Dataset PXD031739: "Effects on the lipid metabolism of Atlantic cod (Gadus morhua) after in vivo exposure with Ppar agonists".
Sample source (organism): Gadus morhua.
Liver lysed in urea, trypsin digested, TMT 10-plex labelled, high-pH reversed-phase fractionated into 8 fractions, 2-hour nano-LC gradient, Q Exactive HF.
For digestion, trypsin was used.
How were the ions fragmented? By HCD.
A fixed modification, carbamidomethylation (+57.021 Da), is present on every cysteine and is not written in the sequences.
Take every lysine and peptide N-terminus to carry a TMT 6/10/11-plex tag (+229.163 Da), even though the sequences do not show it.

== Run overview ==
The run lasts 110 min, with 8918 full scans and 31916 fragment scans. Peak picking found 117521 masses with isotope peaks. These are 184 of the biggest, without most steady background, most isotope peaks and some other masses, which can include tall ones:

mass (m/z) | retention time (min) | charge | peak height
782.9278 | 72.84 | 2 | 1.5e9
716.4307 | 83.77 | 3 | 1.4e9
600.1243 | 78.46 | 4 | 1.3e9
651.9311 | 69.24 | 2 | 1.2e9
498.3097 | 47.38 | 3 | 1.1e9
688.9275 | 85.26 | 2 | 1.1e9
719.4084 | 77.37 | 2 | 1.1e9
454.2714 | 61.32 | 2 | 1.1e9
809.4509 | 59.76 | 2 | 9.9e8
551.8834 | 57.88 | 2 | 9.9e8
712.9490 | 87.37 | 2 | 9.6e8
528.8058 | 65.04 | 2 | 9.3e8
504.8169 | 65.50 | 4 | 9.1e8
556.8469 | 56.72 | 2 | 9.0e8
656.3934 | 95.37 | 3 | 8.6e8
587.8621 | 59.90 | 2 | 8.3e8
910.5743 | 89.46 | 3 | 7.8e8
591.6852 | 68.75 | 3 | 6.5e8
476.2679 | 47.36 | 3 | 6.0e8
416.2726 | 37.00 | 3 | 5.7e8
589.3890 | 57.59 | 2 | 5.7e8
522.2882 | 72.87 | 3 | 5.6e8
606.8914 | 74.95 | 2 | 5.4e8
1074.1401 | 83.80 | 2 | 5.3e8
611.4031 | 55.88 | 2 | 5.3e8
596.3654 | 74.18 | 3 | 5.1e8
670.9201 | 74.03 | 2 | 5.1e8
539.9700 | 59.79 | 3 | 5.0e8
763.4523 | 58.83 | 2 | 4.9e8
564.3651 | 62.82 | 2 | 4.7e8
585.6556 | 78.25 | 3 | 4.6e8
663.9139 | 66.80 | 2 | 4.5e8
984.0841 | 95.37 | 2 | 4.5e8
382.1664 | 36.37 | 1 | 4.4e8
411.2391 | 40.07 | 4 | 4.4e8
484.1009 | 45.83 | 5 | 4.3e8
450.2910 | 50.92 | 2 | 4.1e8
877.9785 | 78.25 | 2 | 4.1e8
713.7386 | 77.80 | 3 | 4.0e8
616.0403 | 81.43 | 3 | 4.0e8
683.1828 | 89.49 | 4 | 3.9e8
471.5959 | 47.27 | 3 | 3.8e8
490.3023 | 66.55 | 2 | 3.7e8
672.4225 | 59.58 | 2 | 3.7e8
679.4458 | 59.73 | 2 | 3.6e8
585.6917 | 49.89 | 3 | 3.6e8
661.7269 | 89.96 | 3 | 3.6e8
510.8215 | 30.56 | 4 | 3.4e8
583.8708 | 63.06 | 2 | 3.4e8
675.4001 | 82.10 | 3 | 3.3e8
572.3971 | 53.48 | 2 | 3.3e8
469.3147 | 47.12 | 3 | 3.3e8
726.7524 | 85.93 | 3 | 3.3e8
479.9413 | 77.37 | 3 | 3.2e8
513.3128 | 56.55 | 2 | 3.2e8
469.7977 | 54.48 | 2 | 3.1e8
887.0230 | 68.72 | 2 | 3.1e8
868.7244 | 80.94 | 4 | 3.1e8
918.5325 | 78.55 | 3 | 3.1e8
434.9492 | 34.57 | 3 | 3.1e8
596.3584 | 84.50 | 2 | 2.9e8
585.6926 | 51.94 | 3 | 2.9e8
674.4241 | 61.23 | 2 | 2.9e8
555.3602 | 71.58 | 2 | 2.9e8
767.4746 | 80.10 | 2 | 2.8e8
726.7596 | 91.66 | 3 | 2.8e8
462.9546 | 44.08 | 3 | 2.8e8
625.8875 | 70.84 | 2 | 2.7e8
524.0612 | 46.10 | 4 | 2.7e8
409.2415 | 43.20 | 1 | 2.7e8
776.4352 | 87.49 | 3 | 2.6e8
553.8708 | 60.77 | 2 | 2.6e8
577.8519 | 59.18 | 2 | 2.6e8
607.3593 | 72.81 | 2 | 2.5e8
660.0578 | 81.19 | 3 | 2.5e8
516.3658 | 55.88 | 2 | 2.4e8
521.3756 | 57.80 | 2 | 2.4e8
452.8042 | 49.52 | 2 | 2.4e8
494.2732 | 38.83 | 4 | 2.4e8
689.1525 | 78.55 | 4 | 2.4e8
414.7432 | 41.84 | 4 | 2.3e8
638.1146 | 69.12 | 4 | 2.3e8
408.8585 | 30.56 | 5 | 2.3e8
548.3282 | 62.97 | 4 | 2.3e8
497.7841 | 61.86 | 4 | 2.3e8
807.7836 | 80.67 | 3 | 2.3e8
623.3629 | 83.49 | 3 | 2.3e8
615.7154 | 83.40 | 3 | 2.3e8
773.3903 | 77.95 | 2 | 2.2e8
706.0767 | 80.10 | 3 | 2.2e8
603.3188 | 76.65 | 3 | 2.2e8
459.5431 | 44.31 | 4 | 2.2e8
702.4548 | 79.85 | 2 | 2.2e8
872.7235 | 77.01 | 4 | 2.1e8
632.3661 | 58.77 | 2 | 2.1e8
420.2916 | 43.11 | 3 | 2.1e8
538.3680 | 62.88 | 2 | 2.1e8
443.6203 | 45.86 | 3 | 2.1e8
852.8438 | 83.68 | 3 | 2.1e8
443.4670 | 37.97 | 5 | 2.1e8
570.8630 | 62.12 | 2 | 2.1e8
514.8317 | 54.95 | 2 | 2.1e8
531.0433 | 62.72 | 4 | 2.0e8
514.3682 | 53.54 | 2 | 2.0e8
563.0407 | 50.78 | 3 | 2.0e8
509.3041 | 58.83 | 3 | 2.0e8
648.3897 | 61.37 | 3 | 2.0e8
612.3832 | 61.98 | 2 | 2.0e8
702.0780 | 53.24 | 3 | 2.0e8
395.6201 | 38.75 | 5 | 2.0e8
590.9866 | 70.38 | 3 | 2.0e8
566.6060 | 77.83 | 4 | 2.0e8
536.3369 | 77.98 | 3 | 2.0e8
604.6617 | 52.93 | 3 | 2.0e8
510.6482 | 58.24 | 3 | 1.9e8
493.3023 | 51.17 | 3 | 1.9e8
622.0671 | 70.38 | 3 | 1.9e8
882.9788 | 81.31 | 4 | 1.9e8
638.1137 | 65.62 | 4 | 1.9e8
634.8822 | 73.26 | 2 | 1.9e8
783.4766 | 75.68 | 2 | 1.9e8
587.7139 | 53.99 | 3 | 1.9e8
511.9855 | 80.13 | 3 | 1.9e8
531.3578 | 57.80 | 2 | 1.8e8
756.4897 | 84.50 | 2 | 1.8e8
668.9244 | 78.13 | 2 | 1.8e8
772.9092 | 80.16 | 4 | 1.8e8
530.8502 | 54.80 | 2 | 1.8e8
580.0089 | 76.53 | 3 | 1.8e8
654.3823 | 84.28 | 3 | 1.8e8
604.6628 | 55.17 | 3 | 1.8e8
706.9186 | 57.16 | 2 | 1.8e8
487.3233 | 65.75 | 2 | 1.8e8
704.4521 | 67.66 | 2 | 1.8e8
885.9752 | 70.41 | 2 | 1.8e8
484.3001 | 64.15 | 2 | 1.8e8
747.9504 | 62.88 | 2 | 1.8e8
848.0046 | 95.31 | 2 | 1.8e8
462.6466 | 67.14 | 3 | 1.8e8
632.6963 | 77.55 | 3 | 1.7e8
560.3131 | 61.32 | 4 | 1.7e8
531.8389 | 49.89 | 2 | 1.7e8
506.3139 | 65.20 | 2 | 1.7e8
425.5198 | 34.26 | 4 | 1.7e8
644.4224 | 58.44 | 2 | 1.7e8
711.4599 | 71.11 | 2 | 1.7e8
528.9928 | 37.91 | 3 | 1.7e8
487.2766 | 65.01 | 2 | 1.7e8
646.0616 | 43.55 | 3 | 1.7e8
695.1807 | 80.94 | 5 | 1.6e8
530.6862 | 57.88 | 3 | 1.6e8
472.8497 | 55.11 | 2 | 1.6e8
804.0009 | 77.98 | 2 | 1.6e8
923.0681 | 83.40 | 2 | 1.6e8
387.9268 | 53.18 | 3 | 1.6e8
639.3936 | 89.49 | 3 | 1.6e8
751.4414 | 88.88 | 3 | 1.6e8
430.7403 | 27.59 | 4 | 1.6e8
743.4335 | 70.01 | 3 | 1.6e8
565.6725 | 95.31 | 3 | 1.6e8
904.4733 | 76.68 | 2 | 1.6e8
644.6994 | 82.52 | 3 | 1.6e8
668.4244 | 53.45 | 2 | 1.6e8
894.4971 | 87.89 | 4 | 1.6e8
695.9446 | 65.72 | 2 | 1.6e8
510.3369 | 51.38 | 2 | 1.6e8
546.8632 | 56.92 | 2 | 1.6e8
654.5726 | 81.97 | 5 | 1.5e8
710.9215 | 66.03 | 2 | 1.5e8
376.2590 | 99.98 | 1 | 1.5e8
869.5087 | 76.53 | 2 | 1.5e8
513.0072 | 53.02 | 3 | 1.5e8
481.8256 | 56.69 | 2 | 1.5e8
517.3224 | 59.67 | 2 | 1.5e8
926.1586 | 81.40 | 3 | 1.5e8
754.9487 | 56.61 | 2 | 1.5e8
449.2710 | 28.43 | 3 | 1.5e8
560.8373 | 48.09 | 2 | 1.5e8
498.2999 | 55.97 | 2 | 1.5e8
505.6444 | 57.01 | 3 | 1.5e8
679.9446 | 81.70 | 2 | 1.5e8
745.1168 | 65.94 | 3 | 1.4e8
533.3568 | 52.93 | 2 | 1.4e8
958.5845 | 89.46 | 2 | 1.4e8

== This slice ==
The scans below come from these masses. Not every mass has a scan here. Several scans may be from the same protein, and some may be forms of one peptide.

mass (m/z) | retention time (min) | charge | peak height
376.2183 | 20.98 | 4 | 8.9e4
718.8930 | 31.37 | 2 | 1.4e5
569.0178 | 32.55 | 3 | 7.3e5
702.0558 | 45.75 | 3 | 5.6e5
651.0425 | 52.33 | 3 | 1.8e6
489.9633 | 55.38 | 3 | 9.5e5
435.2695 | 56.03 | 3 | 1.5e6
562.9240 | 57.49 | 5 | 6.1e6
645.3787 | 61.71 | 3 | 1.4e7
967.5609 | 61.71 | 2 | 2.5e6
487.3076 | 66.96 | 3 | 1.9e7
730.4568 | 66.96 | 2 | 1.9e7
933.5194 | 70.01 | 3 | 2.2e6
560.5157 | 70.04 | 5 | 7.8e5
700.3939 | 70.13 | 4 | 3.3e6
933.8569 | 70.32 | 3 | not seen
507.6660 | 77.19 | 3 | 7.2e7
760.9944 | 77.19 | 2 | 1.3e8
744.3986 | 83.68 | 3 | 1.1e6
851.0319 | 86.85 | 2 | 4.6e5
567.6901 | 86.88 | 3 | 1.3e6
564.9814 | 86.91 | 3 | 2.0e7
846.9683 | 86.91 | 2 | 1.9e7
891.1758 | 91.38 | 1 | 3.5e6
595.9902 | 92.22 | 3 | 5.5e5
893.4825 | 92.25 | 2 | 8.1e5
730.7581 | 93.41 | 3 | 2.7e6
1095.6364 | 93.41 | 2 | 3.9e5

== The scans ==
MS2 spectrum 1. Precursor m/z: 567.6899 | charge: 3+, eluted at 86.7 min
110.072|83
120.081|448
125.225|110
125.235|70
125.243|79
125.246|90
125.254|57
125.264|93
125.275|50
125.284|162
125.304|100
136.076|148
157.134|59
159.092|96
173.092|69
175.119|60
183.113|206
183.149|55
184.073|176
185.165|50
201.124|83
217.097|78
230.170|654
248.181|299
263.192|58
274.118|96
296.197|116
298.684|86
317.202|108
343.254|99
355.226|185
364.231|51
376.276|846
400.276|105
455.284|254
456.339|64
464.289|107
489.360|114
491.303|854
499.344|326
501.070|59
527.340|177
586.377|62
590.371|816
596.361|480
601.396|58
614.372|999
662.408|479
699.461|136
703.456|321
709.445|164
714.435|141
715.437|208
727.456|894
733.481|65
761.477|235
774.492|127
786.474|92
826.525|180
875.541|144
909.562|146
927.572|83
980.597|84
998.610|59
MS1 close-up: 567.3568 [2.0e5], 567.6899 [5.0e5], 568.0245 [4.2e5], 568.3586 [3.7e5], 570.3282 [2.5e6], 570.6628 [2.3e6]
Peptide: SPLSIVTALVDK (99%)
Peak annotations: b4 (614.372); b5 (727.456); y2 (491.303); y1 (376.276); y3 (590.371); intact tag (230.170); b4-H2O (596.361); a3 (499.344); y4 (703.456); LS-H2O internal (183.113); b6 (826.525); b3 (527.340); b5-H2O (709.445); b7-H2O (909.562); y6 (875.541); a5 (699.461); y5 (774.492); b1 (317.202); b8-H2O (980.597); LS internal (201.124); b7 (927.572); TA internal (173.092); a4 (586.377); b8 (998.610)

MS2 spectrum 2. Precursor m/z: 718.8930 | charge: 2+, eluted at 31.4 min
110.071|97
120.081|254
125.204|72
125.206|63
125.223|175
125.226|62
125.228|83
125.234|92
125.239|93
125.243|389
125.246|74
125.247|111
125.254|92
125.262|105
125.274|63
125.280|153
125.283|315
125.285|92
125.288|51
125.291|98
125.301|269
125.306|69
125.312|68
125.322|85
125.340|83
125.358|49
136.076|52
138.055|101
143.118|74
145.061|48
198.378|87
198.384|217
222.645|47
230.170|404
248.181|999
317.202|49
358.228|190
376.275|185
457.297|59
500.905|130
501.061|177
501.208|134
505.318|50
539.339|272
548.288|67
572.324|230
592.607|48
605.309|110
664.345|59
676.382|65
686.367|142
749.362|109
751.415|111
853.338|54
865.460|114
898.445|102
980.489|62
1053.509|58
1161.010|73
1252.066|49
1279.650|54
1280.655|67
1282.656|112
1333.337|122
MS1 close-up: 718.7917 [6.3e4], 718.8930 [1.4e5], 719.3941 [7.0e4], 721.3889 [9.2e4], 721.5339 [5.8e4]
Peptide: QVDNPDYK (99%)
Peak annotations: intact tag (230.170); y2 (539.339); b3 (572.324); b1 (358.228); y1 (376.275); b4 (686.367); y5 (865.460); y4 (751.415); b6 (898.445); y6 (980.489); b2 (457.297); immonium Y (136.076)

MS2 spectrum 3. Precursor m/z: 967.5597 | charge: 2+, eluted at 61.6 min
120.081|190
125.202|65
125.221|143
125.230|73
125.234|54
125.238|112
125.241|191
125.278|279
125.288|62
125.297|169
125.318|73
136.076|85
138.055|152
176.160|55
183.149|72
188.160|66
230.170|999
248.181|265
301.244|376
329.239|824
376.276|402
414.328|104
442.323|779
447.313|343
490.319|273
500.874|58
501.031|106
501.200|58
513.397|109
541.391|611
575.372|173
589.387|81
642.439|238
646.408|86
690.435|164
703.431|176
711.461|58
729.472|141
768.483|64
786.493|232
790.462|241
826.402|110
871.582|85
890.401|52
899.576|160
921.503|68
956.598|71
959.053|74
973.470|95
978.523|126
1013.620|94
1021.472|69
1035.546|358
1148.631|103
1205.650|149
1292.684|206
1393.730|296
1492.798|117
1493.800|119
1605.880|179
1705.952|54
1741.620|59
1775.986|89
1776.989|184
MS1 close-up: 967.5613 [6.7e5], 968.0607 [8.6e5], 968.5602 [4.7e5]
Peptide: VLVTSGLGGMSGAQAK (99%)
Peak annotations: intact tag (230.170); b1 (329.239); b2 (442.323); b3 (541.391); y1 (376.276); a1 (301.244); y9 (1035.546); y2 (447.313); y13 (1393.730); y6 (790.462); b4 (642.439); b6 (786.493); y12 (1292.684); y15 (1605.880); y5 (703.431); y3 (575.372); b7 (899.576); y11 (1205.650); b5 (729.472); y8 (978.523); y14 M+1 (1493.800); y14 (1492.798); a3 (513.397); a2 (414.328); y10 (1148.631); b9 (1013.620); y4 (646.408); a7 (871.582); precursor-NH3^2 (959.053); b8 (956.598); y7 (921.503); b6-H2O (768.483); b5-H2O (711.461)

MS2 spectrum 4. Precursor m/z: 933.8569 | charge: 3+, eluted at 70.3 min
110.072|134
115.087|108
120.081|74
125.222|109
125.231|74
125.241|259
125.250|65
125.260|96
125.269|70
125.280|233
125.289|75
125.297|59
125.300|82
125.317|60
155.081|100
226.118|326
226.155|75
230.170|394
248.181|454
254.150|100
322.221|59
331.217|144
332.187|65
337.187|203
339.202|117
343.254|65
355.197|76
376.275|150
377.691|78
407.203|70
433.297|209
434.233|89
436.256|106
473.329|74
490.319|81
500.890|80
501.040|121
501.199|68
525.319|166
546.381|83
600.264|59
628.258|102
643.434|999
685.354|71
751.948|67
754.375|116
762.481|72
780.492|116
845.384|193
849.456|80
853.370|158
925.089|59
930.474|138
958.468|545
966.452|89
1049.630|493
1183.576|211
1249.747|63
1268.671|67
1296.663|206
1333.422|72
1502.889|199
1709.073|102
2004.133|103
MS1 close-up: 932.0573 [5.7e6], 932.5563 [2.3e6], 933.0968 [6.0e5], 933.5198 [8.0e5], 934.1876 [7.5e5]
Peptide: TPPCCLPQIPGVTVPATHPIGK isolated at M+1 (99%)
Peak annotations: y4 (643.434); b6 (958.468); y8 (1049.630); intact tag (230.170); PQ internal (226.118); b8 (1183.576); y2 (433.297); b9 (1296.663); y13 (1502.889); b5 (845.384); b3 (525.319); y1 (376.275); b1 (331.217); a6 (930.474); immonium H (110.072); LPQ internal (339.202); y5 (780.492); PQIP internal (436.256); PPCCL internal (628.258); PG internal (155.081); PGV internal (254.150); y3 (546.381); PGVT internal (355.197); b4 (685.354); PATH internal (407.203); y13^2 (751.948); a9 (1268.671); y10 (1249.747); y4^2 (322.221)

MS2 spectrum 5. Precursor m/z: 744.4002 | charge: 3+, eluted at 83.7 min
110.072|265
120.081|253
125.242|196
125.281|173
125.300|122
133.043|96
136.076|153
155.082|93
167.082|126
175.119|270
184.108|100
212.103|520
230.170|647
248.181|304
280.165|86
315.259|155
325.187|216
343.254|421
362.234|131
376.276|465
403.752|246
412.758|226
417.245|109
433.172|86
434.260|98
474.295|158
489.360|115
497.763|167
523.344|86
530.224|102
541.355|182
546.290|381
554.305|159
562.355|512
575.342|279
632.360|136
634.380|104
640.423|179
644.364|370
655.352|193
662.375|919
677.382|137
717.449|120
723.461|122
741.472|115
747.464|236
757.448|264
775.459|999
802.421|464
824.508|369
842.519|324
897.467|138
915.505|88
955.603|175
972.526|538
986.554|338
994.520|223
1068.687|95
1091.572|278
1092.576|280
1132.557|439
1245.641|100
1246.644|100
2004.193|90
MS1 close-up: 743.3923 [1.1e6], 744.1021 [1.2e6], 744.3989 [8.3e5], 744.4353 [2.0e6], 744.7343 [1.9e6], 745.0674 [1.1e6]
Peptide: LMTSLPNLCGIFTHLER (99%)
Peak annotations: b5 (775.459); b4 (662.375); intact tag (230.170); y8 (972.526); PN internal (212.103); y6 (802.421); y9 (1132.557); b1 (343.254); b4-H2O (644.364); b7 (986.554); b3 (575.342); y1 (175.119); immonium H (110.072); b5-H2O (757.448); immonium F (120.081); a5 (747.464); LPN internal (325.187); y5 (655.352); y4 (554.305); b2 (474.295); a1 (315.259); y3 (417.245); a4 (634.380); PN-CO internal (184.108); y10 (1245.641); y10 M+1 (1246.644); immonium C(cam) (133.043); y7 (915.505)

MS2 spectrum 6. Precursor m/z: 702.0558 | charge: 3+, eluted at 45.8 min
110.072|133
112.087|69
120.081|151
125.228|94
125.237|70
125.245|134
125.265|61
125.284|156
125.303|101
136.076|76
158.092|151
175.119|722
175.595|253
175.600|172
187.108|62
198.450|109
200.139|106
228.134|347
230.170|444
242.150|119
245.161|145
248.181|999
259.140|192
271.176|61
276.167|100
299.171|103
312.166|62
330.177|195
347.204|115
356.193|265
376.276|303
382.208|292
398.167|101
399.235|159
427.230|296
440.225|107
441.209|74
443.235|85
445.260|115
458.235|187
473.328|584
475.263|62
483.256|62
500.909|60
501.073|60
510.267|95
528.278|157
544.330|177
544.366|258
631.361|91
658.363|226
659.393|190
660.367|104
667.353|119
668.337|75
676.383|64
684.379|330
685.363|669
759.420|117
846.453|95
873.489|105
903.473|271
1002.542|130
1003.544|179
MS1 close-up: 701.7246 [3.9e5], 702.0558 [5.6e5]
Peptide: no peptide assigned
Several fragments fit a peptide of similar m/z: SQVSQSGVQVDVDAPK (3+, m/z 701.39): y1 (376.276); b2 (445.260); y2 (473.328); b3 (544.330); y3 (544.366); b4 (631.361); y4 (659.393); b5 (759.420); b6 (846.453); y6 (873.489); b7 (903.473); b8 (1002.542)

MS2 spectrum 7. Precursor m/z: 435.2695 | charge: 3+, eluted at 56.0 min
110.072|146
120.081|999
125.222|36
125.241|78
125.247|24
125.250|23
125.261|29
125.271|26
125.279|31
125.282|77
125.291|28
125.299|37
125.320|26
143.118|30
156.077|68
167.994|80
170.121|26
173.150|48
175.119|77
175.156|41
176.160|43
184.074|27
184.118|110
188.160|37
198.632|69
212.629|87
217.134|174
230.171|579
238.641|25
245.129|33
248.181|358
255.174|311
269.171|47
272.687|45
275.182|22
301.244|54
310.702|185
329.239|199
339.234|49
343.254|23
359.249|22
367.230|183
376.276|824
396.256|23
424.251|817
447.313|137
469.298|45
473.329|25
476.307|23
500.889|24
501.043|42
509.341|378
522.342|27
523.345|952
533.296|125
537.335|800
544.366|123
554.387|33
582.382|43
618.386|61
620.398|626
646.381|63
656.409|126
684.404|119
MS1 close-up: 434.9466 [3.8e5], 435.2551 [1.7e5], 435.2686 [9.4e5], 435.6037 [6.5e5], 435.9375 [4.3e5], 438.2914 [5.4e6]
Peptide: HGLFPFK (95%)
Peak annotations: immonium F (120.081); y2 (523.345); y1 (376.276); b2 (424.251); b3 (537.335); y3 (620.398); intact tag (230.171); a3 (509.341); y3^2 (310.702); b1 (367.230); FP-CO internal (217.134); immonium H (110.072); a4 (656.409); b4 (684.404); b1^2 (184.118); b2^2 (212.629); a1 (339.234); b3^2 (269.171); FP internal (245.129); a2 (396.256); y1-NH3 (359.249)

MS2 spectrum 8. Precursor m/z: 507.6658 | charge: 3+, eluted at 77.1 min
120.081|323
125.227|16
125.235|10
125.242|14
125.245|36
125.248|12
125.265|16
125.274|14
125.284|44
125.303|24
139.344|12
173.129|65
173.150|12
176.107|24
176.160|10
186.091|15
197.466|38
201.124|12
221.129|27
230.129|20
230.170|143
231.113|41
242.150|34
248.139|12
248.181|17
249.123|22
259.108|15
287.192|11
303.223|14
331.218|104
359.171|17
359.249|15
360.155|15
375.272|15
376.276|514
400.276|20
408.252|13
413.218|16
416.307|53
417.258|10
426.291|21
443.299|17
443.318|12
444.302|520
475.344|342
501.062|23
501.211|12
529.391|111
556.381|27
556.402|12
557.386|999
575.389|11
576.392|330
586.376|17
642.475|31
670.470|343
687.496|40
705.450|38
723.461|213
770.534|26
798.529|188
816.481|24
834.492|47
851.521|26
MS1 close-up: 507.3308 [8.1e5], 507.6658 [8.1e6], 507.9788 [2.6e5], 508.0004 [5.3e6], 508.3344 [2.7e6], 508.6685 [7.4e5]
Peptide: TLIIQFTVK (99%)
Peak annotations: b3 (557.386); b2 (444.302); y1 (376.276); b4 (670.470); y2 (475.344); y3 (576.392); immonium F (120.081); y4 (723.461); b5 (798.529); intact tag (230.170); a3 (529.391); b1 (331.218); TV-CO internal (173.129); a2 (416.307); y5-NH3 (834.492); FT-H2O internal (231.113); y4-H2O (705.450); IQ internal (242.150); a4 (642.475); FT-CO internal (221.129); y5 (851.521); a5 (770.534); FT internal (249.123); b2-H2O (426.291); y1-NH3 (359.249); a1 (303.223); TV internal (201.124); y5-H2O^2 (417.258)

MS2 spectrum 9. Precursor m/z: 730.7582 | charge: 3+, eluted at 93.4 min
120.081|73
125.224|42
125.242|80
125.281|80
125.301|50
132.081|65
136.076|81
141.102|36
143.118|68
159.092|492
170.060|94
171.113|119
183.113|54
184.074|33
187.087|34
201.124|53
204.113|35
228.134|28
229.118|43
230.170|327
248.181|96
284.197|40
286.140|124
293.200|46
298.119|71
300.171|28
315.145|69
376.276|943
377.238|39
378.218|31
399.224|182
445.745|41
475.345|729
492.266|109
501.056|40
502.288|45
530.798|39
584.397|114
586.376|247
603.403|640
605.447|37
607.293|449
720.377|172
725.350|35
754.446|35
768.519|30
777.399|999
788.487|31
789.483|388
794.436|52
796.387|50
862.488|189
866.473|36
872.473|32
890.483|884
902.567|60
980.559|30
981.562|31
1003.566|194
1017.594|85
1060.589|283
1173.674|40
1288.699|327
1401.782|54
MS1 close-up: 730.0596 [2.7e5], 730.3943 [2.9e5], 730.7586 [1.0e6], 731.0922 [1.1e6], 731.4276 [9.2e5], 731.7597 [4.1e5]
Peptide: FDDIGILGLDLWQVK (99%)
Peak annotations: b5 (777.399); y1 (376.276); b6 (890.483); y2 (475.345); y3 (603.403); immonium W (159.092); b3 (607.293); y4 (789.483); intact tag (230.170); b10 (1288.699); b8 (1060.589); y3-NH3 (586.376); b7 (1003.566); a6 (862.488); DIGI internal (399.224); b4 (720.377); DIG internal (286.140); IG internal (171.113); b2 (492.266); y6 (1017.594); immonium F (120.081); WQ internal (315.145); IG-CO internal (143.118); y5 (902.567); b11 (1401.782); DI-CO internal (201.124); DI internal (229.118); IGI internal (284.197); b9 (1173.674); b1 (377.238); b6-H2O (872.473); QV internal (228.134); LW internal (300.171)

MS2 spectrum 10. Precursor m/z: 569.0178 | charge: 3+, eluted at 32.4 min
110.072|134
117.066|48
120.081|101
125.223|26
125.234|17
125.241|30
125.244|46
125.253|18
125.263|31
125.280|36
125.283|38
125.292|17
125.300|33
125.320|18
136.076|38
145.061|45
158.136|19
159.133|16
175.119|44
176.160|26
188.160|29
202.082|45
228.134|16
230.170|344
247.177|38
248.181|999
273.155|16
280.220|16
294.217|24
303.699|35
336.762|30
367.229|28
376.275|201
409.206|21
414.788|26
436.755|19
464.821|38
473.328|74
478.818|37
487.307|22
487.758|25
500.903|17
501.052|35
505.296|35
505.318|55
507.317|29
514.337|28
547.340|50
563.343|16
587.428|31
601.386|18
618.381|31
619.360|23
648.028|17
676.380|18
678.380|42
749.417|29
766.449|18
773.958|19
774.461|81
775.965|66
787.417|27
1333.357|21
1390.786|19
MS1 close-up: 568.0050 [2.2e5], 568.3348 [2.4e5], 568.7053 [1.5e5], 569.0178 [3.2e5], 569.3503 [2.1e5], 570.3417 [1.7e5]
Peptide: KIQQAMGNK (90%)
Peak annotations: intact tag (230.170); y1 (376.275); y3 (547.340); y4 (678.380); b4^2 (478.818); b1 (587.428); y5 (749.417); b5^2 (514.337); b3^2 (414.788); b1^2 (294.217); precursor-NH3^3 (563.343)

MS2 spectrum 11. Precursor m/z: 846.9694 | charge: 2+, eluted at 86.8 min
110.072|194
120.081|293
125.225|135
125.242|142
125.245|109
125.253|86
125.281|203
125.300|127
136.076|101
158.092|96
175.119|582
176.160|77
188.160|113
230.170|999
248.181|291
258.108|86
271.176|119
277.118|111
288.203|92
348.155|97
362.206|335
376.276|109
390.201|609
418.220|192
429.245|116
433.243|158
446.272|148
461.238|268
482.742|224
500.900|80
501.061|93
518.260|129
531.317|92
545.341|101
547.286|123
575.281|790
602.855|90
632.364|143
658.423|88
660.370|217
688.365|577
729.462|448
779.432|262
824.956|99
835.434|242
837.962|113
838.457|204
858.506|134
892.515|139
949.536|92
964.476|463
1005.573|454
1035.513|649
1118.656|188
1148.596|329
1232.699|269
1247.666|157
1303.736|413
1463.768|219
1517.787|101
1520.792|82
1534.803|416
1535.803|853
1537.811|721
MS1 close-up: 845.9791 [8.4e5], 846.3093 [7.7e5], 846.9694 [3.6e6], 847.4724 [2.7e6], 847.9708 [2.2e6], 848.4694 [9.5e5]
Peptide: CANIFEALVGTLR (99%)
Peak annotations: intact tag (230.170); b3 (575.281); b7 (1035.513); b1 (390.201); y1 (175.119); b4 (688.365); b6 (964.476); y9 (1005.573); y7 (729.462); y12 (1303.736); a1 (362.206); b8 (1148.596); immonium F (120.081); y11 (1232.699); b2 (461.238); b5 (835.434); a4 (660.370); precursor-NH3^2 (838.457); y10 (1118.656); a2 (433.243); b9 (1247.666); y4 (446.272); y8 (858.506); a3 (547.286); y2-NH3 (271.176); y4-NH3 (429.245); precursor-H2O^2 (837.962); FE internal (277.118); y5 (545.341); FEA internal (348.155); y1-NH3 (158.092); y2 (288.203); y6 (658.423)

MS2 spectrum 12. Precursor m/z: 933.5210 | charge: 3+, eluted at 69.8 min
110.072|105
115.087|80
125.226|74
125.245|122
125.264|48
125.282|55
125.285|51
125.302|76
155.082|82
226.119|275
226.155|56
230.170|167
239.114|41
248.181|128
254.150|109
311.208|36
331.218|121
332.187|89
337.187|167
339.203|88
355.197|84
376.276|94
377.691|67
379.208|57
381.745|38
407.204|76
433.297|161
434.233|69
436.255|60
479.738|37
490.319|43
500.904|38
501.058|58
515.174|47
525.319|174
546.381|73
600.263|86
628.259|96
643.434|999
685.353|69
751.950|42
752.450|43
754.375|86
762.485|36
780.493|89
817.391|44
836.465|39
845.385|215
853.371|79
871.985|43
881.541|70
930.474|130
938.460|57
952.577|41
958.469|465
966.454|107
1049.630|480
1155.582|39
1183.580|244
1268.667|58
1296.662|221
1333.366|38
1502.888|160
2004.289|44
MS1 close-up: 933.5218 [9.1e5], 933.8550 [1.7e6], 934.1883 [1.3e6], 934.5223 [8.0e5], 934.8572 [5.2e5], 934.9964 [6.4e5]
Peptide: TPPCCLPQIPGVTVPATHPIGK (99%)
Peak annotations: y4 (643.434); y8 (1049.630); b6 (958.469); PQ internal (226.119); b8 (1183.580); b9 (1296.662); b5 (845.385); b3 (525.319); intact tag (230.170); y2 (433.297); y13 (1502.888); a6 (930.474); b1 (331.218); PGV internal (254.150); immonium H (110.072); PPCCL internal (628.259); y1 (376.276); y5 (780.493); LPQ internal (339.203); PGVT internal (355.197); PG internal (155.082); PATH internal (407.204); y3 (546.381); y6 (881.541); b4 (685.353); PQIP internal (436.255); a9 (1268.667); PPCC internal (515.174); a5 (817.391); y13^2 M+1 (752.450); y13^2 (751.950); y7 (952.577); TH internal (239.114); a8 (1155.582)

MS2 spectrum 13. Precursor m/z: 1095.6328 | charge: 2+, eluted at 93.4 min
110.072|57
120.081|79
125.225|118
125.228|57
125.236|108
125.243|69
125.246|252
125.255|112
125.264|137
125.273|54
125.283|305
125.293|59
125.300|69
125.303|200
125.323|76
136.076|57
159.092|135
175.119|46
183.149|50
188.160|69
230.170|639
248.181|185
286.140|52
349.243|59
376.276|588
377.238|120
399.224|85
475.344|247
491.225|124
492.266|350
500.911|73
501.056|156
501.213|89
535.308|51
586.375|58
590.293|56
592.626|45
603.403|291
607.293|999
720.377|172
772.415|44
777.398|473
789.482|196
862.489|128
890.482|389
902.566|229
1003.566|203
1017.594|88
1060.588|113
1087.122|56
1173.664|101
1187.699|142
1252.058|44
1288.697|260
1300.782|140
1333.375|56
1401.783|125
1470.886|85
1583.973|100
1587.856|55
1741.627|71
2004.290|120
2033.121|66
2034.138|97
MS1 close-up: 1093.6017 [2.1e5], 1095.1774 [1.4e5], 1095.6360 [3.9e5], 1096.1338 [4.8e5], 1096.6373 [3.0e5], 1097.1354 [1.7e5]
Same neutral mass as scan 9, in a different charge state and at about the same time. The peaks in common include that scan's b10, b11, y1, y2, y3, y4, y5 and y6.
Peptide: FDDIGILGLDLWQVK (99%)
Peak annotations: b3 (607.293); intact tag (230.170); y1 (376.276); b5 (777.398); b6 (890.482); b2 (492.266); y3 (603.403); b10 (1288.697); y2 (475.344); y5 (902.566); b7 (1003.566); y4 (789.482); b4 (720.377); y8 (1187.699); y9 (1300.782); immonium W (159.092); a6 (862.489); b11 (1401.783); b1 (377.238); b8 (1060.588); b9 (1173.664); y12 (1583.973); y6 (1017.594); DIGI internal (399.224); y11 (1470.886); immonium F (120.081); a1 (349.243); y3-NH3 (586.375); precursor-NH3^2 (1087.122); b12 (1587.856); DIG internal (286.140)

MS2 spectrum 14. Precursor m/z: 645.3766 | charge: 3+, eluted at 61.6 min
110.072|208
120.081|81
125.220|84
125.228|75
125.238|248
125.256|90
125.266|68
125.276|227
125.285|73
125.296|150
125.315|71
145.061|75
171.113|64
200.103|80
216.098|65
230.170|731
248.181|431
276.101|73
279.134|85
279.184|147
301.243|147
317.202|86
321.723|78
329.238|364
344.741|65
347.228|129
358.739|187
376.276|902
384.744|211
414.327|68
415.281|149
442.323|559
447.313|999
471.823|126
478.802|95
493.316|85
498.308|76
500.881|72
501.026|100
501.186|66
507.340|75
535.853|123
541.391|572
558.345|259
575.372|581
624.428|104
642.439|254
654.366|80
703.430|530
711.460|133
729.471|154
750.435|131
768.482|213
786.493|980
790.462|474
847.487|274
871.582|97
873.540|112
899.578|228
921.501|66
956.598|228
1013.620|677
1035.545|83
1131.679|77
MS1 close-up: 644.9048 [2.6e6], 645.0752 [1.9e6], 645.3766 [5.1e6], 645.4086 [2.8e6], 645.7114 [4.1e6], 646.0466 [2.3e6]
Same neutral mass as scan 3, in a different charge state and at about the same time. Shared peaks include that scan's b9, y1, y2, y3, y5, y6, y7 and y9.
Peptide: VLVTSGLGGMSGAQAK (99%)
Peak annotations: y2 (447.313); b6 (786.493); y1 (376.276); intact tag (230.170); b9 (1013.620); y3 (575.372); b3 (541.391); b2 (442.323); y5 (703.430); y6 (790.462); b1 (329.238); y3-NH3 (558.345); b4 (642.439); b7 (899.578); b8 (956.598); b6-H2O (768.482); b5 (729.471); a1 (301.243); b5-H2O (711.460); b4-H2O (624.428); a7 (871.582); y9 (1035.545); AQ internal (200.103); SG internal (145.061); GMS internal (276.101); a2 (414.327); y7 (921.501); SGA internal (216.098); GL internal (171.113)

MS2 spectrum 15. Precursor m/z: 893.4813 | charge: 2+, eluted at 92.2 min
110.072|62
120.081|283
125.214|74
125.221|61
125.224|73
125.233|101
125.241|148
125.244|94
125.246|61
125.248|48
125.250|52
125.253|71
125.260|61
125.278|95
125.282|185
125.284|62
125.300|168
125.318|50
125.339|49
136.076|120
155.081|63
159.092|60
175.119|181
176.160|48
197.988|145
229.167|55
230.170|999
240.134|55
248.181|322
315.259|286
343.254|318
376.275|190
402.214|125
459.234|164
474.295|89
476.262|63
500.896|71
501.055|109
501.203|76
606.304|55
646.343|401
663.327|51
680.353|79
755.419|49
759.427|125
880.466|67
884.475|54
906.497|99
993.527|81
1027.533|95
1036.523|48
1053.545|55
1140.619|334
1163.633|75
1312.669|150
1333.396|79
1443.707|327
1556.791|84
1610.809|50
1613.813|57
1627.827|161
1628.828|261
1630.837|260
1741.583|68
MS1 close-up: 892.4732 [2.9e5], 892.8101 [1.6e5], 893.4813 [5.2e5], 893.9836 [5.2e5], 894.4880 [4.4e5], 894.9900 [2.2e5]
Peptide: IMGDIFSLGFGPFR (99%)
Peak annotations: intact tag (230.170); b4 (646.343); y10 (1140.619); y13 (1443.707); b1 (343.254); a1 (315.259); immonium F (120.081); y1 (175.119); y4-NH3 (459.234); y12 (1312.669); y3-NH3 (402.214); b5 (759.427); b6 (906.497); y9 (1027.533); b2 (474.295); b7 (993.527); y6 (680.353); b9 (1163.633); y8 (880.466); y4 (476.262); GP internal (155.081); y5-NH3 (606.304); precursor-H2O^2 (884.475); y6-NH3 (663.327)

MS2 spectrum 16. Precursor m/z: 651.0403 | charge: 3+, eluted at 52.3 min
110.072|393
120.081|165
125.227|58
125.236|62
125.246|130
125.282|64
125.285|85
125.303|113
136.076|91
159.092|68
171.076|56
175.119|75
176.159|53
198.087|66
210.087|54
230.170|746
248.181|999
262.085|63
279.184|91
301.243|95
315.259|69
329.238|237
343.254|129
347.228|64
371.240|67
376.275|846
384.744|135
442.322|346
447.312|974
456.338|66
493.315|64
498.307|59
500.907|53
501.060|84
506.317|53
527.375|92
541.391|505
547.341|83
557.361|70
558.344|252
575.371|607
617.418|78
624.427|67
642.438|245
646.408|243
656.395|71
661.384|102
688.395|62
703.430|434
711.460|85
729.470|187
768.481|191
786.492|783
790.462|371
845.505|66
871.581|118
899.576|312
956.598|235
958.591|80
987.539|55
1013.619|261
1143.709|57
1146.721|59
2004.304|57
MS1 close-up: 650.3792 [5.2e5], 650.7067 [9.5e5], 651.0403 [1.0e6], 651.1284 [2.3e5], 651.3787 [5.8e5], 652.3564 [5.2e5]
Peptide: VLVTSGLGGM(+15.99)SGAQAK isolated at M+1 (99%)
Peak annotations: y2 (447.312); y1 (376.275); b6 (786.492); intact tag (230.170); y3 (575.371); b3 (541.391); y5 (703.430); y6 (790.462); b2 (442.322); b7 (899.576); b9 (1013.619); y3-NH3 (558.344); b4 (642.438); y4 (646.408); b1 (329.238); b8 (956.598); b6-H2O (768.481); b5 (729.470); a7 (871.581); a1 (301.243); b5-H2O (711.460); y3-H2O (557.361); b4-H2O (624.427); GGM(+15.99) internal (262.085); y9-CH4SO (987.539)

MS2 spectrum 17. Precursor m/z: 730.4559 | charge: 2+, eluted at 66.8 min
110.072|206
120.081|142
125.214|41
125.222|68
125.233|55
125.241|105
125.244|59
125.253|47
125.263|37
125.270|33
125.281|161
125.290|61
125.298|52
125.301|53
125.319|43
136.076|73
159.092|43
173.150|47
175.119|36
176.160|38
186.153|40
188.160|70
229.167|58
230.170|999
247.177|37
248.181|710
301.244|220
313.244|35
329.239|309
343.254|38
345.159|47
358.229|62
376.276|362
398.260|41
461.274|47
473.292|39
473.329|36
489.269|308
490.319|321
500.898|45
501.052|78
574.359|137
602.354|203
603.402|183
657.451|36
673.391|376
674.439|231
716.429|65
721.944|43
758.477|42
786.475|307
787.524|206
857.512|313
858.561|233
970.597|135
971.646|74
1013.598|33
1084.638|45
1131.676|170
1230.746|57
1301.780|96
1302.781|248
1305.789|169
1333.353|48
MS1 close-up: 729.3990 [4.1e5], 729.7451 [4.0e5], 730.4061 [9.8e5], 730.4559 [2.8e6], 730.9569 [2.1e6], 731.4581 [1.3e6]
Peptide: VCIALAINK (99%)
Peak annotations: intact tag (230.170); b4 (673.391); y1 (376.276); y2 (490.319); b6 (857.512); b1 (329.239); b2 (489.269); b5 (786.475); y6 (858.561); y4 (674.439); a1 (301.244); y5 (787.524); b3 (602.354); y3 (603.402); y8 (1131.676); a3 (574.359); b7 (970.597); y7 (971.646); a2 (461.274); CIA internal (345.159); b8 (1084.638); precursor-NH3^2 (721.944); a5 (758.477); y2-NH3 (473.292)

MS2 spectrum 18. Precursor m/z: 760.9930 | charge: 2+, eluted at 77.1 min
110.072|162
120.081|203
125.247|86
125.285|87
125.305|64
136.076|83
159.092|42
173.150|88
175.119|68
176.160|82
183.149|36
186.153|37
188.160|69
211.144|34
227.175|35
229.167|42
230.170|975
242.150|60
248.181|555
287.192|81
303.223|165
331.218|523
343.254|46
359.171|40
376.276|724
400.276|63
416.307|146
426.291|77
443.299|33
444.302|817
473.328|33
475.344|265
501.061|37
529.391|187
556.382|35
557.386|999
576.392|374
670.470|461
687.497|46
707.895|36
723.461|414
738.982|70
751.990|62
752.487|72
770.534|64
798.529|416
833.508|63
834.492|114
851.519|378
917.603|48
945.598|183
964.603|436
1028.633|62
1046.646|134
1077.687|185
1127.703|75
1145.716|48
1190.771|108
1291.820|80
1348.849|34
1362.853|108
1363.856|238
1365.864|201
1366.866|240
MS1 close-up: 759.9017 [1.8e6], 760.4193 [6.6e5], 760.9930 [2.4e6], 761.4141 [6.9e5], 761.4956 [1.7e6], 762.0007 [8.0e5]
The same neutral mass as scan 8, at another charge and at about the same time. Recurring here: scan 8's b3, b4, b5, y1, y2, y3, y4 and y5.
Peptide: TLIIQFTVK (99%)
Peak annotations: b3 (557.386); intact tag (230.170); b2 (444.302); y1 (376.276); b1 (331.218); b4 (670.470); y6 (964.603); b5 (798.529); y4 (723.461); y5 (851.519); y3 (576.392); y2 (475.344); immonium F (120.081); a3 (529.391); y7 (1077.687); b6 (945.598); a1 (303.223); a2 (416.307); b7 (1046.646); y5-NH3 (834.492); y8 (1190.771); b2-H2O (426.291); b8-H2O (1127.703); precursor-NH3^2 (752.487); a5 (770.534); y5-H2O (833.508); b7-H2O (1028.633); precursor-H2O^2 (751.990); IQ internal (242.150); a6 (917.603); b8 (1145.716); LI internal (227.175)

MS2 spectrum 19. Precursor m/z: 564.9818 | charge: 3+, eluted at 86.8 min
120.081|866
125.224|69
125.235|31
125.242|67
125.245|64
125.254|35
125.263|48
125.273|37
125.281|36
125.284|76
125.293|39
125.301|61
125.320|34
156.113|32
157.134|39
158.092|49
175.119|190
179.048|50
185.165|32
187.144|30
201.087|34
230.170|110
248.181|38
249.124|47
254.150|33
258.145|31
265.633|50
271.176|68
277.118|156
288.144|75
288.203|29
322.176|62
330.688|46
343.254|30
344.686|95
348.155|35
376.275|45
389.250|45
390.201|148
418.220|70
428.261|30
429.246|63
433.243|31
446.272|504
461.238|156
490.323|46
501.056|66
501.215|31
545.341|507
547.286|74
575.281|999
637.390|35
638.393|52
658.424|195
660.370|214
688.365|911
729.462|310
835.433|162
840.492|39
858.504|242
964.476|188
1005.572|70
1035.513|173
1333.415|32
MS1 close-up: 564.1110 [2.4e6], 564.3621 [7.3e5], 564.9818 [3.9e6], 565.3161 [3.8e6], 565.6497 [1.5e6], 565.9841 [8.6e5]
The same neutral mass as scan 11, at another charge and at about the same time. Shared peaks include scan 11's y1, y2, y4, y5, y6, y7, y8 and y9.
Peptide: CANIFEALVGTLR (99%)
Peak annotations: b3 (575.281); b4 (688.365); immonium F (120.081); y5 (545.341); y4 (446.272); y7 (729.462); y8 (858.504); a4 (660.370); y6 (658.424); y1 (175.119); b6 (964.476); b7 (1035.513); b5 (835.433); b2 (461.238); FE internal (277.118); b1 (390.201); intact tag (230.170); a3 (547.286); y9 (1005.572); y2-NH3 (271.176); y4-NH3 (429.246); y1-NH3 (158.092); FE-CO internal (249.124); y3 (389.250); y8-H2O (840.492); FEA internal (348.155); EA internal (201.087); VGT internal (258.145); a2 (433.243); y4-H2O (428.261); y2 (288.203)

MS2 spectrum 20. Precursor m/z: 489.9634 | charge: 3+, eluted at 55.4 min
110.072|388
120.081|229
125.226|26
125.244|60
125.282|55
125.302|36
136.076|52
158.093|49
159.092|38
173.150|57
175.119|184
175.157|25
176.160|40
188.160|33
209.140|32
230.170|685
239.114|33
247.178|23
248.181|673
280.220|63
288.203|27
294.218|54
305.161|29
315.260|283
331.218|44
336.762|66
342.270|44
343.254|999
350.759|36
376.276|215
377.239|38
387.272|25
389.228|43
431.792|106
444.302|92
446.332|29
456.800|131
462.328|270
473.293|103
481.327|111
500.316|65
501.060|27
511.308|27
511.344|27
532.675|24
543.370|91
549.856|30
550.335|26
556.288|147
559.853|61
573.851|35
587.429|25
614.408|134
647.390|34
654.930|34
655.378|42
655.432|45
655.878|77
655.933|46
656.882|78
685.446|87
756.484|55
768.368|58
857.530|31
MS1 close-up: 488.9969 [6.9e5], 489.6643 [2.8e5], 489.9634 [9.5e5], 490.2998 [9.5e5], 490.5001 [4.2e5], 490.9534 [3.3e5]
Peptide: KLPDSFFR (80%)
Peak annotations: intact tag (230.170); immonium F (120.081); y1 (175.119); y4 (556.288); b4^2 (456.800); b5^2 (500.316); y6 (768.368); b1^2 (294.218); y1-NH3 (158.093); b2^2 (350.759); b6^2 (573.851); b7^2 (647.390); y2-NH3 (305.161); b1 (587.429)

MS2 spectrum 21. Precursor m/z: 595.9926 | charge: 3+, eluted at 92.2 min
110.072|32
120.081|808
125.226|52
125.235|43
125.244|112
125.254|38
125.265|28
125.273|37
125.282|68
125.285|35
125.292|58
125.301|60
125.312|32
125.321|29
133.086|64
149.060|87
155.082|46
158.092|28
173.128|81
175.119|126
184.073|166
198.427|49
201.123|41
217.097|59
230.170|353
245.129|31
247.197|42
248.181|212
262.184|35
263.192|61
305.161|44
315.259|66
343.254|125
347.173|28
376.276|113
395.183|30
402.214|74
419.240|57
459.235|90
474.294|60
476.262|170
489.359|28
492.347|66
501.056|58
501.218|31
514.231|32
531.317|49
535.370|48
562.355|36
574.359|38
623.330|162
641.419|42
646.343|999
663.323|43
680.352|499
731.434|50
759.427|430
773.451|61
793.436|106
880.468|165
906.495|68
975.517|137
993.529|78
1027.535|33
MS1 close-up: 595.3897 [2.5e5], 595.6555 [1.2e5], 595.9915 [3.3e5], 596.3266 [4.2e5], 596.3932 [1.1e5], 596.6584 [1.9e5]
Same neutral mass as scan 15, at another charge and at about the same time. The peaks in common include scan 15's b5, b6, b7, y1, y4, y6, y8 and y9.
Peptide: IMGDIFSLGFGPFR (99%)
Peak annotations: b4 (646.343); immonium F (120.081); y6 (680.352); b5 (759.427); intact tag (230.170); y4 (476.262); y8 (880.468); y5 (623.330); b7-H2O (975.517); y1 (175.119); b1 (343.254); y7 (793.436); y4-NH3 (459.235); SL-CO internal (173.128); b7 (993.529); y3-NH3 (402.214); b6 (906.495); a1 (315.259); b2 (474.294); y3 (419.240); a5 (731.434); b3 (531.317); GP internal (155.082); y2-NH3 (305.161); y6-NH3 (663.323); SL internal (201.123); y9 (1027.535); PF internal (245.129); y1-NH3 (158.092)

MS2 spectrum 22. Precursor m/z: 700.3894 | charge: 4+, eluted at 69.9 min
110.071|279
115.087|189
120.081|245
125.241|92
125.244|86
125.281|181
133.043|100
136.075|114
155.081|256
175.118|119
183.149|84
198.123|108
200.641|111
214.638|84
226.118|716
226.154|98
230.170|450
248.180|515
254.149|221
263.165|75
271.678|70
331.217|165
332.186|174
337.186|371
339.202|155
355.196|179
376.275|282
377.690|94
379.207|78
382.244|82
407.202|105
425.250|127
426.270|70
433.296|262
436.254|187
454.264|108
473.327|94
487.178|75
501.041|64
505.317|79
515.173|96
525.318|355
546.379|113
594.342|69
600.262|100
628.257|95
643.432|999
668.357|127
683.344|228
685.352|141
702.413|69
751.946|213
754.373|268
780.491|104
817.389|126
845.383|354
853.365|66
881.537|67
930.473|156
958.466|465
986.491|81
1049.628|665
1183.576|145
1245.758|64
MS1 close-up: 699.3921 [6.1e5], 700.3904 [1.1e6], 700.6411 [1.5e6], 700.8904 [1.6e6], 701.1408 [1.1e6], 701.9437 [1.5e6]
The same neutral mass as scan 12, in a different charge state and at about the same time. Recurring here: that scan's y1, y2, y3, y4, y5, y6, y8 and y13^2.
Peptide: TPPCCLPQIPGVTVPATHPIGK (99%)
Peak annotations: y4 (643.432); y8 (1049.628); b6 (958.466); intact tag (230.170); b3 (525.318); b5 (845.383); y1 (376.275); immonium H (110.071); y2 (433.296); PGV internal (254.149); y13^2 (751.946); PQIP internal (436.254); PGVT internal (355.196); b1 (331.217); a6 (930.473); LPQ internal (339.202); b8 (1183.576); b4 (685.352); a5 (817.389); y3 (546.379); PGVTV internal (454.264); PATH internal (407.202); y5 (780.491); immonium C(cam) (133.043); PPCC internal (515.173); PPCCL internal (628.257); y6 (881.537)

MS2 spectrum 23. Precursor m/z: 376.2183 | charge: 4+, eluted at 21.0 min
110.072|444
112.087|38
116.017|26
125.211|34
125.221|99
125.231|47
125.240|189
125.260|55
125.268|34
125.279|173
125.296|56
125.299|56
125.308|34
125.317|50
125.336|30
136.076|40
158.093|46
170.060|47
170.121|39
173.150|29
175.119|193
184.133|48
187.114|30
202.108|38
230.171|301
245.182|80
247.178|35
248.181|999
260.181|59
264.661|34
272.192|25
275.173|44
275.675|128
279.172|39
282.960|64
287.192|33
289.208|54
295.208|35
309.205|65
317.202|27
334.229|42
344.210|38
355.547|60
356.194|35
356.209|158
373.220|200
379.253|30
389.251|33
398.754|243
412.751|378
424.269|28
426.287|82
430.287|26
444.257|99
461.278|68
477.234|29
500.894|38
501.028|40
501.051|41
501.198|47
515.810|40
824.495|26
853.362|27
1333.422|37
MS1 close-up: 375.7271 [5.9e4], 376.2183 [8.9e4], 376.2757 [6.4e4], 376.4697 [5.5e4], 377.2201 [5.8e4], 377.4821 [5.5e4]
Peptide: GRNPGLPHAPTR (99%)
Peak annotations: immonium H (110.072); b6^2 (412.751); intact tag (230.171); y3 (373.220); y1 (175.119); b5^2 (356.209); y4 (444.257); b7^2 (461.278); y1-NH3 (158.093); b3^2 (279.172); immonium R-NH3 (112.087); y3-NH3 (356.194); b1 (287.192); y3^2 (187.114); b6 (824.495)

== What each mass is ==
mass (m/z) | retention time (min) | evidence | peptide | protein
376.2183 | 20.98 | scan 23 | GRNPGLPHAPTR | urocanate hydratase (A0A8C5CLR7)
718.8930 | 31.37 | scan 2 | QVDNPDYK | Calreticulin (A0A8C4ZGV9)
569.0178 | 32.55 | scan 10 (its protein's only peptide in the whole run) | KIQQAMGNK | emd (rests on one peptide)
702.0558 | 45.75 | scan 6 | unknown | -
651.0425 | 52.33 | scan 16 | VLVTSGLGGM(+15.99)SGAQAK isolated at M+1 | urocanate hydratase (A0A8C5CLR7)
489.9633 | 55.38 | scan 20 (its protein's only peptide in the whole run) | KLPDSFFR (uncertain) | WW domain-containing protein (A0A8C5B5A7), if the peptide is right (rests on one peptide)
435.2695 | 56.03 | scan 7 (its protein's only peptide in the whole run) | HGLFPFK | Galectin (A0A8C5AIG8) (rests on one peptide)
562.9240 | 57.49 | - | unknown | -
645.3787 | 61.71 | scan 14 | VLVTSGLGGMSGAQAK | urocanate hydratase (A0A8C5CLR7)
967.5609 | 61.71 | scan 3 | VLVTSGLGGMSGAQAK | urocanate hydratase (A0A8C5CLR7)
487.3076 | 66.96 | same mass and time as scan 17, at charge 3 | VCIALAINK | urocanate hydratase (A0A8C5CLR7)
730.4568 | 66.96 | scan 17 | VCIALAINK | urocanate hydratase (A0A8C5CLR7)
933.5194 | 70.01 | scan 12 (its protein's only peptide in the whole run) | TPPCCLPQIPGVTVPATHPIGK | Eukaryotic translation initiation factor 4E binding protein 3 (A0A8C5FSM7) (rests on one peptide)
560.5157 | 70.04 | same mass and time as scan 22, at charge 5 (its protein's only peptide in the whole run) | TPPCCLPQIPGVTVPATHPIGK | Eukaryotic translation initiation factor 4E binding protein 3 (A0A8C5FSM7) (rests on one peptide)
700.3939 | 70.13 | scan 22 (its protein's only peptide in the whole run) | TPPCCLPQIPGVTVPATHPIGK | Eukaryotic translation initiation factor 4E binding protein 3 (A0A8C5FSM7) (rests on one peptide)
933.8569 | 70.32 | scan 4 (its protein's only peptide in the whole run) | TPPCCLPQIPGVTVPATHPIGK isolated at M+1 | Eukaryotic translation initiation factor 4E binding protein 3 (A0A8C5FSM7) (rests on one peptide)
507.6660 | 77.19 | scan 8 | TLIIQFTVK | Calreticulin (A0A8C4ZGV9)
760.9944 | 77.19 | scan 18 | TLIIQFTVK | Calreticulin (A0A8C4ZGV9)
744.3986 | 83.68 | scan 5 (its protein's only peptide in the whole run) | LMTSLPNLCGIFTHLER | qkia (rests on one peptide)
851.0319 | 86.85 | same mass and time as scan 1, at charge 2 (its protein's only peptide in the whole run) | SPLSIVTALVDK | acot9.1 (rests on one peptide)
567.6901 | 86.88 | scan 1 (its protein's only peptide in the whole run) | SPLSIVTALVDK | acot9.1 (rests on one peptide)
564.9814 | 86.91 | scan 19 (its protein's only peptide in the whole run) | CANIFEALVGTLR | abracl (rests on one peptide)
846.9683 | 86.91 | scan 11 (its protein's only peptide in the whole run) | CANIFEALVGTLR | abracl (rests on one peptide)
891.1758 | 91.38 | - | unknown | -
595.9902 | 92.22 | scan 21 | IMGDIFSLGFGPFR | urocanate hydratase (A0A8C5CLR7)
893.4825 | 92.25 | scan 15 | IMGDIFSLGFGPFR | urocanate hydratase (A0A8C5CLR7)
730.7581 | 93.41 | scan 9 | FDDIGILGLDLWQVK | Calreticulin (A0A8C4ZGV9)
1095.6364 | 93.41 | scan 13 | FDDIGILGLDLWQVK | Calreticulin (A0A8C4ZGV9)

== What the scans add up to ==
- Scans 2, 8, 9, 13 and 18: 3 peptides of Calreticulin (A0A8C4ZGV9). These scans cover residues 93-101, 282-289 and 311-325 of its 424 residues.
- Scans 3, 14, 15, 16, 17, 21 and 23: 4 peptides of urocanate hydratase (LOC115557172, A0A8C5CLR7). These scans cover residues 21-32, 243-258, 435-448 and 517-525 of its 838 residues.